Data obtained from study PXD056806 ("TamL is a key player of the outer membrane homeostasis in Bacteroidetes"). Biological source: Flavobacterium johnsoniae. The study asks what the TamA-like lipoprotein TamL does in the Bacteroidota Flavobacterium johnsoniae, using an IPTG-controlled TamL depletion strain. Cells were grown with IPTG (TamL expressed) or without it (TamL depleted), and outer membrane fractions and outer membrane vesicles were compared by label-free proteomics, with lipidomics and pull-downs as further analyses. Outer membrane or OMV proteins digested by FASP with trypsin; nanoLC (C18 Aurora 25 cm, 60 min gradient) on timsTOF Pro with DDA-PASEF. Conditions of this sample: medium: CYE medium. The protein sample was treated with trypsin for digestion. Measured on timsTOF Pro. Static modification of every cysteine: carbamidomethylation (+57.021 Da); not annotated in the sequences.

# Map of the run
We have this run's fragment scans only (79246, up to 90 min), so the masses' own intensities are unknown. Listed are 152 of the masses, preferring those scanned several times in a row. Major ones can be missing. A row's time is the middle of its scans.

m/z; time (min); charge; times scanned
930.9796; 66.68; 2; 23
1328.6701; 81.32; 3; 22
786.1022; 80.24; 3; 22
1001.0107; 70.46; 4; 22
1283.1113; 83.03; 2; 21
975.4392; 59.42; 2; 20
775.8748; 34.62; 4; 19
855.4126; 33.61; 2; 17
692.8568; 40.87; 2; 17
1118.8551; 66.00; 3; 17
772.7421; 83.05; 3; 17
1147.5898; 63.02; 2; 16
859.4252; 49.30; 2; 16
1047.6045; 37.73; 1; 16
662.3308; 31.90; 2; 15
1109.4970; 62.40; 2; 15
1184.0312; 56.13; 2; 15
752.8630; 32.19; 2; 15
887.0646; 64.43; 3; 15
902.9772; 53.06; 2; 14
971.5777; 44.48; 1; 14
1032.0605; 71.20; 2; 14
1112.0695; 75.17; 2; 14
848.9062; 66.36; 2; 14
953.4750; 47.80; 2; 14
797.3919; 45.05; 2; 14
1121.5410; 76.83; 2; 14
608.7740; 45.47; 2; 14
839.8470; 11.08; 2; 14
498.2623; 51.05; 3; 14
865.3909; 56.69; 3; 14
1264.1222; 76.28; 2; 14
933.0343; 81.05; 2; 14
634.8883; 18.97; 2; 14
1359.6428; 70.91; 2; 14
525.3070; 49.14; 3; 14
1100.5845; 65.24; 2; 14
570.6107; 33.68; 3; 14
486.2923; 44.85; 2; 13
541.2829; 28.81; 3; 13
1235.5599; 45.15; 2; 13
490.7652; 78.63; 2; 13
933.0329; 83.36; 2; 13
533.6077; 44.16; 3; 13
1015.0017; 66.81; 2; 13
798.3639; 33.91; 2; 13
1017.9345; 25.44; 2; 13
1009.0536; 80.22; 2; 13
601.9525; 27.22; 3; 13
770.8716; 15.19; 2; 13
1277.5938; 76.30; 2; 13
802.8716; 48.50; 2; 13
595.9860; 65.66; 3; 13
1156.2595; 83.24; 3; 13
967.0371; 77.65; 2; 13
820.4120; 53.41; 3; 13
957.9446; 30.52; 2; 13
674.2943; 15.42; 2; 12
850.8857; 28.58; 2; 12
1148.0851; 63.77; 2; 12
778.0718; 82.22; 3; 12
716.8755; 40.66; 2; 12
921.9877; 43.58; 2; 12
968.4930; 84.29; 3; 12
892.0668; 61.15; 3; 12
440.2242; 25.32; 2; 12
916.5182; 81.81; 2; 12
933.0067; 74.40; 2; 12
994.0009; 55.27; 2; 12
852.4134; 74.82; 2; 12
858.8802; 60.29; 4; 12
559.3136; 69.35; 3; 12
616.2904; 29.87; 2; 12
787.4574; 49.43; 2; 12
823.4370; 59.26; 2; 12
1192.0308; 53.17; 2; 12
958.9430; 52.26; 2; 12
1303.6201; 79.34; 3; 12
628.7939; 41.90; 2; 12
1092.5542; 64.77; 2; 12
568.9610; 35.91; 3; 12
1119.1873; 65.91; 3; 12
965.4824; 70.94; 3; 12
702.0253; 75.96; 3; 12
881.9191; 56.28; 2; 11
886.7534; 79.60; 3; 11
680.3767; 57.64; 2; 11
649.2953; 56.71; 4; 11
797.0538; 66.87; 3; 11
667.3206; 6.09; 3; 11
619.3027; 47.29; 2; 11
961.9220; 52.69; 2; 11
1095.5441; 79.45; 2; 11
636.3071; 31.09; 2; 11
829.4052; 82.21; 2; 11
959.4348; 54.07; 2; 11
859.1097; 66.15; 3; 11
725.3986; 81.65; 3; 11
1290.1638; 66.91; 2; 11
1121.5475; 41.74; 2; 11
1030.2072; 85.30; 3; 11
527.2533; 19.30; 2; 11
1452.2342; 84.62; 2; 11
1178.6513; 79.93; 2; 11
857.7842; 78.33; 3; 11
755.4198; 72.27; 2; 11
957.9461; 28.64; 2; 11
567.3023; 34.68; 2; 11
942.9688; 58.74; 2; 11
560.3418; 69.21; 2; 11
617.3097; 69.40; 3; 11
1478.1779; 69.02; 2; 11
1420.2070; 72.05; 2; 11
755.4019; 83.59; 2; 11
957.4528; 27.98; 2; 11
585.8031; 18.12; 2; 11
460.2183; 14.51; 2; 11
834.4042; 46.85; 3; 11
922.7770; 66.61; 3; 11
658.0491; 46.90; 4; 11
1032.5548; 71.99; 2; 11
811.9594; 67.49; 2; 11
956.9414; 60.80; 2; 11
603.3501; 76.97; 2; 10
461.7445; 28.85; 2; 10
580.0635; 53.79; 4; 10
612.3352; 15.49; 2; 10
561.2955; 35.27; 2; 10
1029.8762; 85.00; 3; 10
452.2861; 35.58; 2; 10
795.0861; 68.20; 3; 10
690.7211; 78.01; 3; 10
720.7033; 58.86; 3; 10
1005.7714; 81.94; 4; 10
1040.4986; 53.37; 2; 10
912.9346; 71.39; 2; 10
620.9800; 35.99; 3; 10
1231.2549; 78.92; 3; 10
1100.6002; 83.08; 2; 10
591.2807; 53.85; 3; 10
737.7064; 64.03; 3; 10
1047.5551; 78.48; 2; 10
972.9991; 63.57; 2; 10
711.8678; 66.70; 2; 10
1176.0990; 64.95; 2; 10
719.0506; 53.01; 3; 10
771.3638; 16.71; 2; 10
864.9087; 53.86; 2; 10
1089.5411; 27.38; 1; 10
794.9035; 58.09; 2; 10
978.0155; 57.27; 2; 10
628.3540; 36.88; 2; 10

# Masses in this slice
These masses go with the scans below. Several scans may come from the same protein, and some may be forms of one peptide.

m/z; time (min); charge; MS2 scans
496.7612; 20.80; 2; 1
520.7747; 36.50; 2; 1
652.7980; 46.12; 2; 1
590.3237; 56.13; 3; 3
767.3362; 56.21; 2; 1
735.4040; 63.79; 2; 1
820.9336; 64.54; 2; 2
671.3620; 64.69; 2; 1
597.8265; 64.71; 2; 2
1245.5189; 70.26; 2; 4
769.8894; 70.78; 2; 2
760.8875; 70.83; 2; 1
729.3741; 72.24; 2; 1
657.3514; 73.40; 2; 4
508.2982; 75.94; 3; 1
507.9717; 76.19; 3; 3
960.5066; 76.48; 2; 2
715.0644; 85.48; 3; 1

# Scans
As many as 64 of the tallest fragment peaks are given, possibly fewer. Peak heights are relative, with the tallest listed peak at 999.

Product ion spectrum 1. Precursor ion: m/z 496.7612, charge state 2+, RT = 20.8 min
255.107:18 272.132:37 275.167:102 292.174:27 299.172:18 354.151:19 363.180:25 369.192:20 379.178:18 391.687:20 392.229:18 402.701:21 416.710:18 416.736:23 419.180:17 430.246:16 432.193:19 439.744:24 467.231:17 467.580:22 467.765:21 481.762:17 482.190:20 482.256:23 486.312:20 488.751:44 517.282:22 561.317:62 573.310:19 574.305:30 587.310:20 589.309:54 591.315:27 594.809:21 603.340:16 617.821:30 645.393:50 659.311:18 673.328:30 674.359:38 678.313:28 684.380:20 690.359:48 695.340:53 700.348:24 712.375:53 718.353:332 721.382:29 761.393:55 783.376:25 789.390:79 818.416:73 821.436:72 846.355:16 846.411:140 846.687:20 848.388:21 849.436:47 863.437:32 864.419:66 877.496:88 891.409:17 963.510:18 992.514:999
Matches: no confident match

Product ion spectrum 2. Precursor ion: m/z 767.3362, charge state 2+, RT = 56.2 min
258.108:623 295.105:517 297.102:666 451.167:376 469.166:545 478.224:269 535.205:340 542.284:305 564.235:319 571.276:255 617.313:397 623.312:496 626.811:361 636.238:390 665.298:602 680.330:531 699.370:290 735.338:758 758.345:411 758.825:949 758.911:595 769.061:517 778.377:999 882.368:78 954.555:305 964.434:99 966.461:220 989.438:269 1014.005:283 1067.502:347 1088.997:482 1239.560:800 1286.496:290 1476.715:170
Matches:
- M[Oxidation]FSSTGELFGNGDR (90%)
Source protein: Kdo domain containing protein (SAMN05444388_105263, A0A1M5P7I4)
Fragment ions: 665.298 = y6, 778.377 = y7, 964.434 = y9, 1239.560 = y12, 295.105 = b2, 469.166 = b4, 451.167 = b4-18, 758.345 = p-18^2+, 758.825 = p-17^2+

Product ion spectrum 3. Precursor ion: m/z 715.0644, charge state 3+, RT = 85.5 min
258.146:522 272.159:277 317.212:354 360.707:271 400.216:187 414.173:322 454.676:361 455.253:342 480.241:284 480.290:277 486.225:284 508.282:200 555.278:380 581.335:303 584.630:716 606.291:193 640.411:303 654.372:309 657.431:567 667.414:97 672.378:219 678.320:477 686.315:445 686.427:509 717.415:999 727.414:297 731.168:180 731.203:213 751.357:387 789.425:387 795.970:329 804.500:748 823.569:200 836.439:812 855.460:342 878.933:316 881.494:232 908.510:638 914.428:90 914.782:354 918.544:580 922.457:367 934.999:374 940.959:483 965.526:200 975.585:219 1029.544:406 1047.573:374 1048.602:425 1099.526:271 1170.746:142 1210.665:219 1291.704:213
Matches:
- GIGTPEPIAFLENFNILGLK (90%)
Source protein: Kdo domain containing protein (SAMN05444388_105263, A0A1M5P7I4)
Fragment ions: 657.431 = y6, 804.500 = y7, 918.544 = y8, 1047.573 = y9, 654.372 = y11^2+, 555.278 = b6, 640.411 = y6-17, 272.159 = IGT internal

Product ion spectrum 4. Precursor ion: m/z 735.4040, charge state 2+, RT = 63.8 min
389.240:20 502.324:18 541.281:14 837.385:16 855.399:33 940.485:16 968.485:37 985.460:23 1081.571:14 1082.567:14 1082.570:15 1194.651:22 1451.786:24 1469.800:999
Matches:
- RSFEYATILLEK (90%)
Source protein: Kdo domain containing protein (SAMN05444388_105263, A0A1M5P7I4)
Fragment ions: 389.240 = y3, 502.324 = y4, 855.399 = b7, 968.485 = b8, 1081.571 = b9, 541.281 = b9^2+, 1194.651 = b10, 837.385 = b7-18, 940.485 = a8, 1469.800 = p, 1082.567 = b9 isotope, 1082.570 = b9 isotope

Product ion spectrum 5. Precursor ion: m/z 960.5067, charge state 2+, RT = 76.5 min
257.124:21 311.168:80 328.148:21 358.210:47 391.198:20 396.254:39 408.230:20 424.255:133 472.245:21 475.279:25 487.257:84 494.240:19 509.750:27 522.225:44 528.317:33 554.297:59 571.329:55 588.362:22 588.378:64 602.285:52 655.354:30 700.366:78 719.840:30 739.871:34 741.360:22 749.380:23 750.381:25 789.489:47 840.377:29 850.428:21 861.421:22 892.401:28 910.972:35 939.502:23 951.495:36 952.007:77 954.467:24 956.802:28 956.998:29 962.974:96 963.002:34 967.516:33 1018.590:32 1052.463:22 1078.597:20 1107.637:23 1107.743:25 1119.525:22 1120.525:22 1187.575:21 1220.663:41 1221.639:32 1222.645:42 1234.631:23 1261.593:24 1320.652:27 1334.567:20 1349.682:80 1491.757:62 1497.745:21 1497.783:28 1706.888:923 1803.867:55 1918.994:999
Matches:
- VNPIFEN[Deamidated]STESILNTIK (90%)
Source protein: Kdo domain containing protein (SAMN05444388_105263, A0A1M5P7I4)
Fragment ions: 475.279 = y4, 588.378 = y5, 1018.590 = y9, 1349.682 = y12, 1706.888 = y15, 910.972 = y16^2+, 311.168 = b3, 424.255 = b4, 571.329 = b5, 700.366 = b6, 739.871 = y13-18^2+, 1803.867 = y16-17, 554.297 = b5-17, 951.495 = p-18^2+, 952.007 = p-17^2+, 487.257 = PIFE internal, 602.285 = PIFEN[Deamidated] internal

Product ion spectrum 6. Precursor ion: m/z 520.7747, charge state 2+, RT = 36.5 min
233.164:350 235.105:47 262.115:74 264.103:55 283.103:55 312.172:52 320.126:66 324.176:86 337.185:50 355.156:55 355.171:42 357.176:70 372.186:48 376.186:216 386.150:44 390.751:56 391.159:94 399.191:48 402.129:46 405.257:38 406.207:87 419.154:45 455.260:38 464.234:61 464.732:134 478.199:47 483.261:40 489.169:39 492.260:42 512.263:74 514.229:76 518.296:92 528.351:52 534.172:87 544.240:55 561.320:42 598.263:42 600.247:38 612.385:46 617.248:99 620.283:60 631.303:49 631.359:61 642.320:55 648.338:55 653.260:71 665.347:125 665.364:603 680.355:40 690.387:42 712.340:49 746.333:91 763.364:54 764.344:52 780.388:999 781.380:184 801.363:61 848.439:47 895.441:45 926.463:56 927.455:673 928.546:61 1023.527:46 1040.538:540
Matches:
- LFDFNEKK (95%)
Source protein: Kdo domain containing protein (SAMN05444388_105263, A0A1M5P7I4)
Fragment ions: 518.296 = y4, 665.364 = y5, 780.388 = y6, 927.455 = y7, 464.234 = y7^2+, 376.186 = b3, 648.338 = y5-17, 324.176 = y5-18^2+, 763.364 = y6-17, 620.283 = b5-17, 233.164 = a2, 512.263 = p-17^2+, 1040.538 = p, 372.186 = NEK internal, 391.159 = FNE internal

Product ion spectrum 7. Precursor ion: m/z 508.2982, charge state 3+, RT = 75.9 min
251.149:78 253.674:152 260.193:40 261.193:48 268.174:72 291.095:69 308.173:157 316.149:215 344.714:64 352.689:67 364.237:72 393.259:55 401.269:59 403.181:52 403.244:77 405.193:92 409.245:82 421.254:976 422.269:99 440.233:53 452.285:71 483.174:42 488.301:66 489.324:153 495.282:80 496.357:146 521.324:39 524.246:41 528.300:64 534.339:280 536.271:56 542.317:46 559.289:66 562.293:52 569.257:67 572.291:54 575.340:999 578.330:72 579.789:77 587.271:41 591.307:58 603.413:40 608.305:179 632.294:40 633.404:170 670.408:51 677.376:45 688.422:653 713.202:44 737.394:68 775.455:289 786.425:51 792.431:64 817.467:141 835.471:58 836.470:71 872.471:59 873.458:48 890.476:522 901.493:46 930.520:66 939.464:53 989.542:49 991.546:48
Matches:
- AVHLIVN[Deamidated]SLSDLLK (99%)
Source protein: Starvation-inducible DNA-binding protein (SAMN05444388_102322, A0A1M5J1B0)
Fragment ions: 260.193 = y2, 488.301 = y4, 575.340 = y5, 688.422 = y6, 344.714 = y6^2+, 775.455 = y7, 890.476 = y8, 989.542 = y9, 495.282 = y9^2+, 308.173 = b3, 421.254 = b4, 534.339 = b5, 633.404 = b6, 835.471 = b8, 670.408 = y6-18, 872.471 = y8-18, 873.458 = y8-17, 403.244 = b4-18, 817.467 = b8-18, 393.259 = a4, 251.149 = HL internal, 316.149 = N[Deamidated]SL internal, 403.181 = N[Deamidated]SLS internal

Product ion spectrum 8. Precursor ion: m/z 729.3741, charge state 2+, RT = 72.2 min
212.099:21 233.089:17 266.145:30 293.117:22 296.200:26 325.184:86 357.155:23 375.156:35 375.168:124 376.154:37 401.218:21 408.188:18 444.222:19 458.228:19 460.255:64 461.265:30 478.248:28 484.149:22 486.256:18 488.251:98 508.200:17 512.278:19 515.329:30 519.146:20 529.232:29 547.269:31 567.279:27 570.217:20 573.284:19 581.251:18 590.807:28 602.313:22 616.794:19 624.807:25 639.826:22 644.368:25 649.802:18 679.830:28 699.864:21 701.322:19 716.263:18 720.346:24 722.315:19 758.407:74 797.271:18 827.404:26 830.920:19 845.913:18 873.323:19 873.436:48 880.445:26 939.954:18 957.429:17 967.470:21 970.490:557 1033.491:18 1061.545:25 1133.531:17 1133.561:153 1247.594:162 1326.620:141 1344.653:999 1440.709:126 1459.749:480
Matches:
- IPNYPDNENILR (99%)
Source protein: Kdo domain containing protein (SAMN05444388_105263, A0A1M5P7I4)
Fragment ions: 515.329 = y4, 644.368 = y5, 758.407 = y6, 873.436 = y7, 970.490 = y8, 1133.561 = y9, 567.279 = y9^2+, 1247.594 = y10, 1344.653 = y11, 325.184 = b3, 488.251 = b4, 1326.620 = y11-18, 460.255 = a4, 570.217 = PDNEN internal

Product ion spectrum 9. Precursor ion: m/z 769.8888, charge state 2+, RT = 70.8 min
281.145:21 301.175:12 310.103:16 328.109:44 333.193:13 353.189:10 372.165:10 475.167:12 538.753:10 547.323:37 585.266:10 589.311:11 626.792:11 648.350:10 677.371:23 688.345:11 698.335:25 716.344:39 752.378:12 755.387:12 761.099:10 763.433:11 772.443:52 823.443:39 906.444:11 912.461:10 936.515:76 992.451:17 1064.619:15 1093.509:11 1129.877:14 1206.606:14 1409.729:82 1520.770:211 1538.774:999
Matches:
- ESEEKIFETLWK (99%)
Source protein: Kdo domain containing protein (SAMN05444388_105263, A0A1M5P7I4)
Fragment ions: 333.193 = y2, 547.323 = y4, 823.443 = y6, 936.515 = y7, 1064.619 = y8, 1409.729 = y11, 475.167 = b4, 716.344 = b6, 992.451 = b8, 1093.509 = b9, 1206.606 = b10, 328.109 = b3-18, 698.335 = b6-18, 538.753 = b9-17^2+, 1538.774 = p

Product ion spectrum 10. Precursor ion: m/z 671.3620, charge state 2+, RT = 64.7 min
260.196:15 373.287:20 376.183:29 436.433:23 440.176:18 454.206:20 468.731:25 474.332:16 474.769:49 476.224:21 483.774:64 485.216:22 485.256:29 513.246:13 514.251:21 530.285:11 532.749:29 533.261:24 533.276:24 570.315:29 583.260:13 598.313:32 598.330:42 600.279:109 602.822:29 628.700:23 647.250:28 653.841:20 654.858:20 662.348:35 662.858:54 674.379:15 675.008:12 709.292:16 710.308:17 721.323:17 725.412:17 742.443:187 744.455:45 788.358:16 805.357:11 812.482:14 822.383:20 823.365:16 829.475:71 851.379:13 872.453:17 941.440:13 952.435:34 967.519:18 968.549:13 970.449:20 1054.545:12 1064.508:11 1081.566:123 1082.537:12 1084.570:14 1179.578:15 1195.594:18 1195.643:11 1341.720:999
Matches:
- FLDHSPGNTLIK (99%)
Source protein: Kdo domain containing protein (SAMN05444388_105263, A0A1M5P7I4)
Fragment ions: 260.196 = y2, 373.287 = y3, 474.332 = y4, 742.443 = y7, 829.475 = y8, 483.774 = y9^2+, 1081.566 = y10, 376.183 = b3, 513.246 = b4, 600.279 = b5, 485.216 = b9^2+, 1082.537 = b10, 1195.594 = b11, 598.313 = b11^2+, 725.412 = y7-17, 474.769 = y9-18^2+, 851.379 = b8-17, 952.435 = b9-17, 476.224 = b9-18^2+, 1064.508 = b10-18, 533.261 = b10-17^2+, 662.348 = p-18^2+, 662.858 = p-17^2+, 1341.720 = p

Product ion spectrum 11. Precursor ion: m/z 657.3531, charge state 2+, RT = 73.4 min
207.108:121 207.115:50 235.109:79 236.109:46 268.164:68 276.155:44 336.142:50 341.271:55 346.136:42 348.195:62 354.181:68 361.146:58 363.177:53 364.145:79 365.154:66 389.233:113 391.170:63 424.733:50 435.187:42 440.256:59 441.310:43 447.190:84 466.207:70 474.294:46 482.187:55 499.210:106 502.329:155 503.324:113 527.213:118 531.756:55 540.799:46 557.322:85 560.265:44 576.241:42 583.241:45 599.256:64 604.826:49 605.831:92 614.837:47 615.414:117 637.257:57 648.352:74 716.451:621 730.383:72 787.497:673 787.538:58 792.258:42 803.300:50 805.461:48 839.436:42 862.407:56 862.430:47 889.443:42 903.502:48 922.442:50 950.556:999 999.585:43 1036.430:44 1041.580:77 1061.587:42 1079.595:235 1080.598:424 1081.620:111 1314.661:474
Matches:
- SFEYATILLEK (99%)
Source protein: Kdo domain containing protein (SAMN05444388_105263, A0A1M5P7I4)
Fragment ions: 276.155 = y2, 389.233 = y3, 502.329 = y4, 615.414 = y5, 716.451 = y6, 787.497 = y7, 950.556 = y8, 1079.595 = y9, 235.109 = b2, 364.145 = b3, 527.213 = b4, 1061.587 = y9-18, 604.826 = y10-18^2+, 346.136 = b3-18, 207.115 = a2, 648.352 = p-18^2+, 441.310 = TILL internal

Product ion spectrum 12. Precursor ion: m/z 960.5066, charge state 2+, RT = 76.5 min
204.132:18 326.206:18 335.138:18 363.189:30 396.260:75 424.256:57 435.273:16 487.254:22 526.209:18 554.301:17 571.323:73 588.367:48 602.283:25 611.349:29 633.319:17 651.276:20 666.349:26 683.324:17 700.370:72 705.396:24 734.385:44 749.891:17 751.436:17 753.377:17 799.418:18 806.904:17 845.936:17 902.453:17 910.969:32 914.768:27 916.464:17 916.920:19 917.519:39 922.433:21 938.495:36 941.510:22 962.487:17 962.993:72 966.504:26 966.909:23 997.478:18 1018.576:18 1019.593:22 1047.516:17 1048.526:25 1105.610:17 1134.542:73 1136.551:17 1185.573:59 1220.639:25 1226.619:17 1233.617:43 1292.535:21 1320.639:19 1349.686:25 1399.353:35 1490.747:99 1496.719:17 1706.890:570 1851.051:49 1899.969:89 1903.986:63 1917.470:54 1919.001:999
Same precursor as scan 5 and at about the same time. The peaks in common include scan 5's b4, b5, b6, y5, y9, y12, y15 and y16^2+.
Matches:
- VNPIFEN[Deamidated]STESILNTIK (99%)
Source protein: Kdo domain containing protein (SAMN05444388_105263, A0A1M5P7I4)
Fragment ions: 588.367 = y5, 917.519 = y8, 1018.576 = y9, 1105.610 = y10, 1220.639 = y11, 1349.686 = y12, 1706.890 = y15, 910.969 = y16^2+, 424.256 = b4, 571.323 = b5, 700.370 = b6, 902.453 = y16-17^2+, 554.301 = b5-17, 396.260 = a4, 487.254 = PIFE internal, 602.283 = PIFEN[Deamidated] internal

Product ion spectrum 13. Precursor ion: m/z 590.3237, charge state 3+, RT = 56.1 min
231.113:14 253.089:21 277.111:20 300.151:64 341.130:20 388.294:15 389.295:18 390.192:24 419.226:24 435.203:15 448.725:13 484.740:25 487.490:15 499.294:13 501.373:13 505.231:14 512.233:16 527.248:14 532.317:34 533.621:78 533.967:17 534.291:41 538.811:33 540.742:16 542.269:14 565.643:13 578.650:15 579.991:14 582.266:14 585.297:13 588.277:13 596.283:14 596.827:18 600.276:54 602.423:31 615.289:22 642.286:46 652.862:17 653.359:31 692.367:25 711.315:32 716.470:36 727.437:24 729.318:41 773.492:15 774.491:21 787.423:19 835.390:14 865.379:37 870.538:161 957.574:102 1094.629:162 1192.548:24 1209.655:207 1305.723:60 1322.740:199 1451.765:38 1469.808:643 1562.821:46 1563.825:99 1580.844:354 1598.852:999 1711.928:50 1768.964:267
Matches:
- GIEFLDHSPGNTLIKK (99%)
Source protein: Kdo domain containing protein (SAMN05444388_105263, A0A1M5P7I4)
Fragment ions: 388.294 = y3, 501.373 = y4, 602.423 = y5, 716.470 = y6, 773.492 = y7, 870.538 = y8, 957.574 = y9, 1094.629 = y10, 1209.655 = y11, 1322.740 = y12, 1469.808 = y13, 1598.852 = y14, 533.621 = y14^3+, 1711.928 = y15, 300.151 = b3, 527.248 = b10^2+, 538.811 = y10-18^2+, 596.827 = y11-17^2+, 1305.723 = y12-17, 652.862 = y12-18^2+, 653.359 = y12-17^2+, 1580.844 = y14-18, 1768.964 = p, 505.231 = EFLD internal

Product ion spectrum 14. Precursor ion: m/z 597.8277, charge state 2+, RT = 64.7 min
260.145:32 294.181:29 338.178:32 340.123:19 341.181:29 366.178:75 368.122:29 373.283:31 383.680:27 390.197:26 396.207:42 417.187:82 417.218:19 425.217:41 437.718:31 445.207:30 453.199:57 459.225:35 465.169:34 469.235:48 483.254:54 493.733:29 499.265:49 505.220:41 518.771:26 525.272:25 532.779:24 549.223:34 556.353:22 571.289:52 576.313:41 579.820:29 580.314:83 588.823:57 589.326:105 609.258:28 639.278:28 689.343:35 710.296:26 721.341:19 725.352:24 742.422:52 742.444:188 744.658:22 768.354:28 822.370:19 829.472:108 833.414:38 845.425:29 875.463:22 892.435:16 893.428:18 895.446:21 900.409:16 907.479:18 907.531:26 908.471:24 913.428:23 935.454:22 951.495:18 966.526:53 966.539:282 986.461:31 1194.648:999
Against scan 10, this peptide measures about 147.07 Da lighter. Shared peaks include that scan's y3, y7 and y8. Shifted by that mass: that scan's b4 to 366.178 (b3 here), b10 to 935.454 (b9 here).
Matches:
- LDHSPGNTLIK (99%)
Source protein: Kdo domain containing protein (SAMN05444388_105263, A0A1M5P7I4)
Fragment ions: 373.283 = y3, 742.444 = y7, 829.472 = y8, 966.539 = y9, 366.178 = b3, 721.341 = b7, 822.370 = b8, 935.454 = b9, 532.779 = y10-17^2+, 459.225 = b9-18^2+, 338.178 = a3, 588.823 = p-18^2+, 589.326 = p-17^2+, 1194.648 = p, 340.123 = DHS internal, 483.254 = PGNTL internal

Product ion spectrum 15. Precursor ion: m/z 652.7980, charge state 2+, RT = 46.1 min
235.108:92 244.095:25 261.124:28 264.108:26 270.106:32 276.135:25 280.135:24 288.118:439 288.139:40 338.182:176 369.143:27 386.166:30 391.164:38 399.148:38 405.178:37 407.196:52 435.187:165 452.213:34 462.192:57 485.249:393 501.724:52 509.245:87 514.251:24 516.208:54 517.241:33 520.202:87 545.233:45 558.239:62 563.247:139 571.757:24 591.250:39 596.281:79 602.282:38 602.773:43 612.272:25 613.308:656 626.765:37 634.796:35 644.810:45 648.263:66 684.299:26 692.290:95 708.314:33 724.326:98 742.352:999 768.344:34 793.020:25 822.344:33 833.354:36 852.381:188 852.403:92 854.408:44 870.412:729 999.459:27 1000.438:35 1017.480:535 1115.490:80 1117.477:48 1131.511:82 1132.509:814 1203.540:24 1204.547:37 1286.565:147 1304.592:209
Matches:
- TADFQEQFYR (99%)
Source protein: Kdo domain containing protein (SAMN05444388_105263, A0A1M5P7I4)
Fragment ions: 338.182 = y2, 485.249 = y3, 613.308 = y4, 742.352 = y5, 870.412 = y6, 1017.480 = y7, 509.245 = y7^2+, 1132.509 = y8, 1203.540 = y9, 602.282 = y9^2+, 288.118 = b3, 435.187 = b4, 563.247 = b5, 692.290 = b6, 596.281 = y4-17, 852.403 = y6-18, 999.459 = y7-18, 1000.438 = y7-17, 1115.490 = y8-17, 558.239 = y8-17^2+, 270.106 = b3-18, 545.233 = b5-18, 1304.592 = p, 276.135 = FQ internal, 386.166 = QEQ internal, 391.164 = DFQ internal, 405.178 = FQE internal, 520.202 = DFQE internal

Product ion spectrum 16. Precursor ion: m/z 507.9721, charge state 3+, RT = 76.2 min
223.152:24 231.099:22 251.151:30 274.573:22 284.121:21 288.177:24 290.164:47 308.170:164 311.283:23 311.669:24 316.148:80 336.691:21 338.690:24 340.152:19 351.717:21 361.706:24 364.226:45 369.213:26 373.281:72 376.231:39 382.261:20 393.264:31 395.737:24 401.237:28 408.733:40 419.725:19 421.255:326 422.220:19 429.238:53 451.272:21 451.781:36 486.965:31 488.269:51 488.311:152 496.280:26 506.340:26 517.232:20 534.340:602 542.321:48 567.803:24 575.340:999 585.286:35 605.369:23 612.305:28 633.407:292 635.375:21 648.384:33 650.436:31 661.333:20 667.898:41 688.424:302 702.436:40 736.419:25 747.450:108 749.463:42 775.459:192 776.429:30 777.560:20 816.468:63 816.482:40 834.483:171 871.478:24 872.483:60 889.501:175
Compared with scan 7, this peptide measures about 0.98 Da lighter. The peaks in common include scan 7's b3, b4, b5, b6, y4, y5, y6 and y7. Shifted by that mass: scan 7's b8 to 834.483, y8 to 889.501.
Matches:
- AVHLIVNSLSDLLK (99%)
Source protein: Starvation-inducible DNA-binding protein (SAMN05444388_102322, A0A1M5J1B0)
Fragment ions: 373.281 = y3, 488.311 = y4, 575.340 = y5, 288.177 = y5^2+, 688.424 = y6, 775.459 = y7, 889.501 = y8, 451.272 = y12^3+, 308.170 = b3, 421.255 = b4, 534.340 = b5, 633.407 = b6, 747.450 = b7, 834.483 = b8, 871.478 = y8-18, 872.483 = y8-17, 542.321 = y10-18^2+, 290.164 = b3-18, 816.468 = b8-18, 251.151 = HL internal, 316.148 = LSD internal

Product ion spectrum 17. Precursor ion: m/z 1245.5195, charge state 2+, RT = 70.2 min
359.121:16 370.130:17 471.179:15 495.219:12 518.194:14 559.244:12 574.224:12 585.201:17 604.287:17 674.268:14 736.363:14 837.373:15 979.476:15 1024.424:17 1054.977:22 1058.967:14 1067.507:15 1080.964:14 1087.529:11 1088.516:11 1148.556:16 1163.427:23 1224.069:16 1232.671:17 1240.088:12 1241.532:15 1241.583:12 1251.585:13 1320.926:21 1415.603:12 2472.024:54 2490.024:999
Matches:
- SDEINDEGTNSMMSDFIAEQEK (60%)
- another sequence or form (40%)
Source protein: Starvation-inducible DNA-binding protein (SAMN05444388_102322, A0A1M5J1B0), if the peptide is right
Fragment ions: 604.287 = y5, 979.476 = y8, 1415.603 = y12, 559.244 = b5, 674.268 = b6, 2490.024 = p

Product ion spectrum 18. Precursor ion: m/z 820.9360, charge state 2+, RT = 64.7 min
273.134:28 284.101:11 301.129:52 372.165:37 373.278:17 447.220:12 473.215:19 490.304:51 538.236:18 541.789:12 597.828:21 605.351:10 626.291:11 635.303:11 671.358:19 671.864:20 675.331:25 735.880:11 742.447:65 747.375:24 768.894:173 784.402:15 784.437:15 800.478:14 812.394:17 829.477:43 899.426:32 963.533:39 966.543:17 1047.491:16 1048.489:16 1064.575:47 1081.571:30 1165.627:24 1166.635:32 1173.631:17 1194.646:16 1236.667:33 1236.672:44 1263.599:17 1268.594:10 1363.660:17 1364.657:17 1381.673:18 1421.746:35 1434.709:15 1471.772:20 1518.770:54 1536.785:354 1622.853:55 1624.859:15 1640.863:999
Against scan 13, this peptide measures about 128.09 Da lighter. Moved by the same mass: scan 13's y4 to 373.278 (y3 here), y8 to 742.447 (y7 here), y9 to 829.477 (y8 here), y10 to 966.543 (y9 here), y11 to 1081.571 (y10 here).
Matches:
- GIEFLDHSPGNTLIK (90%)
Source protein: Kdo domain containing protein (SAMN05444388_105263, A0A1M5P7I4)
Fragment ions: 373.278 = y3, 742.447 = y7, 829.477 = y8, 966.543 = y9, 1081.571 = y10, 1194.646 = y11, 597.828 = y11^2+, 671.358 = y12^2+, 735.880 = y13^2+, 447.220 = b4, 675.331 = b6, 812.394 = b7, 899.426 = b8, 1268.594 = b12, 1381.673 = b13, 626.291 = b12-17^2+, 1363.660 = b13-18, 1364.657 = b13-17, 784.402 = a7, 1640.863 = p, 671.864 = y12^2+ isotope

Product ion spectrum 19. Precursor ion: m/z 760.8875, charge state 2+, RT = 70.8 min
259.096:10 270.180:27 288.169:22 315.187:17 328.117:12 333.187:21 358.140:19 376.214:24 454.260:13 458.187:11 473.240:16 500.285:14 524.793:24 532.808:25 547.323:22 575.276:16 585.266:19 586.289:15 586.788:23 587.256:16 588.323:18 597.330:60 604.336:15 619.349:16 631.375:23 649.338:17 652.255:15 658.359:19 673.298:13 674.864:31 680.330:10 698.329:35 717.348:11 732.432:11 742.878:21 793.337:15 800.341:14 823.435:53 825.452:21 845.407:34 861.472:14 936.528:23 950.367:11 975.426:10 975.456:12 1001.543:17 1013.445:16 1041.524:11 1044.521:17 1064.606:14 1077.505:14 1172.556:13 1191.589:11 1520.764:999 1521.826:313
Against scan 9, this peptide measures about 18.00 Da lighter. Recurring here: that scan's y2, y4, y6, y7 and y8. Moved by the same mass: that scan's b6 to 698.329.
Matches:
- [Glu->pyro-Glu]-ESEEKIFETLWK (70%)
- another sequence or form (30%)
Source protein: Kdo domain containing protein (SAMN05444388_105263, A0A1M5P7I4), if the peptide is right
Fragment ions: 333.187 = y2, 547.323 = y4, 823.435 = y6, 936.528 = y7, 1064.606 = y8, 532.808 = y8^2+, 597.330 = y9^2+, 328.117 = b3, 698.329 = b6, 845.407 = b7, 658.359 = y5-18, 588.323 = y9-18^2+, 680.330 = b6-18, 586.289 = b10-17^2+, 1520.764 = p

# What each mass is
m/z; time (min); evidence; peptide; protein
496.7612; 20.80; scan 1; unassigned; -
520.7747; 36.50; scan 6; LFDFNEKK; Kdo domain containing protein (A0A1M5P7I4)
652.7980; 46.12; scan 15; TADFQEQFYR; Kdo domain containing protein (A0A1M5P7I4)
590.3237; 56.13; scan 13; GIEFLDHSPGNTLIKK; Kdo domain containing protein (A0A1M5P7I4)
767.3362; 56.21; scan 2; M[Oxidation]FSSTGELFGNGDR; Kdo domain containing protein (A0A1M5P7I4)
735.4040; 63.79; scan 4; RSFEYATILLEK; Kdo domain containing protein (A0A1M5P7I4)
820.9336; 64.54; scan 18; GIEFLDHSPGNTLIK; Kdo domain containing protein (A0A1M5P7I4)
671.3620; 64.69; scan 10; FLDHSPGNTLIK; Kdo domain containing protein (A0A1M5P7I4)
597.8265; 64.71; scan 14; LDHSPGNTLIK; Kdo domain containing protein (A0A1M5P7I4)
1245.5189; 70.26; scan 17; SDEINDEGTNSMMSDFIAEQEK (uncertain); Starvation-inducible DNA-binding protein (A0A1M5J1B0), if the peptide is right
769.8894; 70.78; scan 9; ESEEKIFETLWK; Kdo domain containing protein (A0A1M5P7I4)
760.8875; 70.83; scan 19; [Glu->pyro-Glu]-ESEEKIFETLWK (uncertain); Kdo domain containing protein (A0A1M5P7I4), if the peptide is right
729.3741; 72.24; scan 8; IPNYPDNENILR; Kdo domain containing protein (A0A1M5P7I4)
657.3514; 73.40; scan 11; SFEYATILLEK; Kdo domain containing protein (A0A1M5P7I4)
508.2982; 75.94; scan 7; AVHLIVN[Deamidated]SLSDLLK; Starvation-inducible DNA-binding protein (A0A1M5J1B0)
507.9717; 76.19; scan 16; AVHLIVNSLSDLLK; Starvation-inducible DNA-binding protein (A0A1M5J1B0)
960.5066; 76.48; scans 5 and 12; VNPIFEN[Deamidated]STESILNTIK; Kdo domain containing protein (A0A1M5P7I4)
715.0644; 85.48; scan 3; GIGTPEPIAFLENFNILGLK; Kdo domain containing protein (A0A1M5P7I4)

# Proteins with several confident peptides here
- Scans 2, 3, 4, 5, 6, 8, 9, 10, 11, 12, 13, 14, 15 and 18: 13 peptides of Kdo domain containing protein (SAMN05444388_105263, A0A1M5P7I4). These scans cover residues 5-35, 40-47, 74-105, 126-137, 150-165, 220-231 and 233-242 of its 255 residues. Scan 19 may belong here too.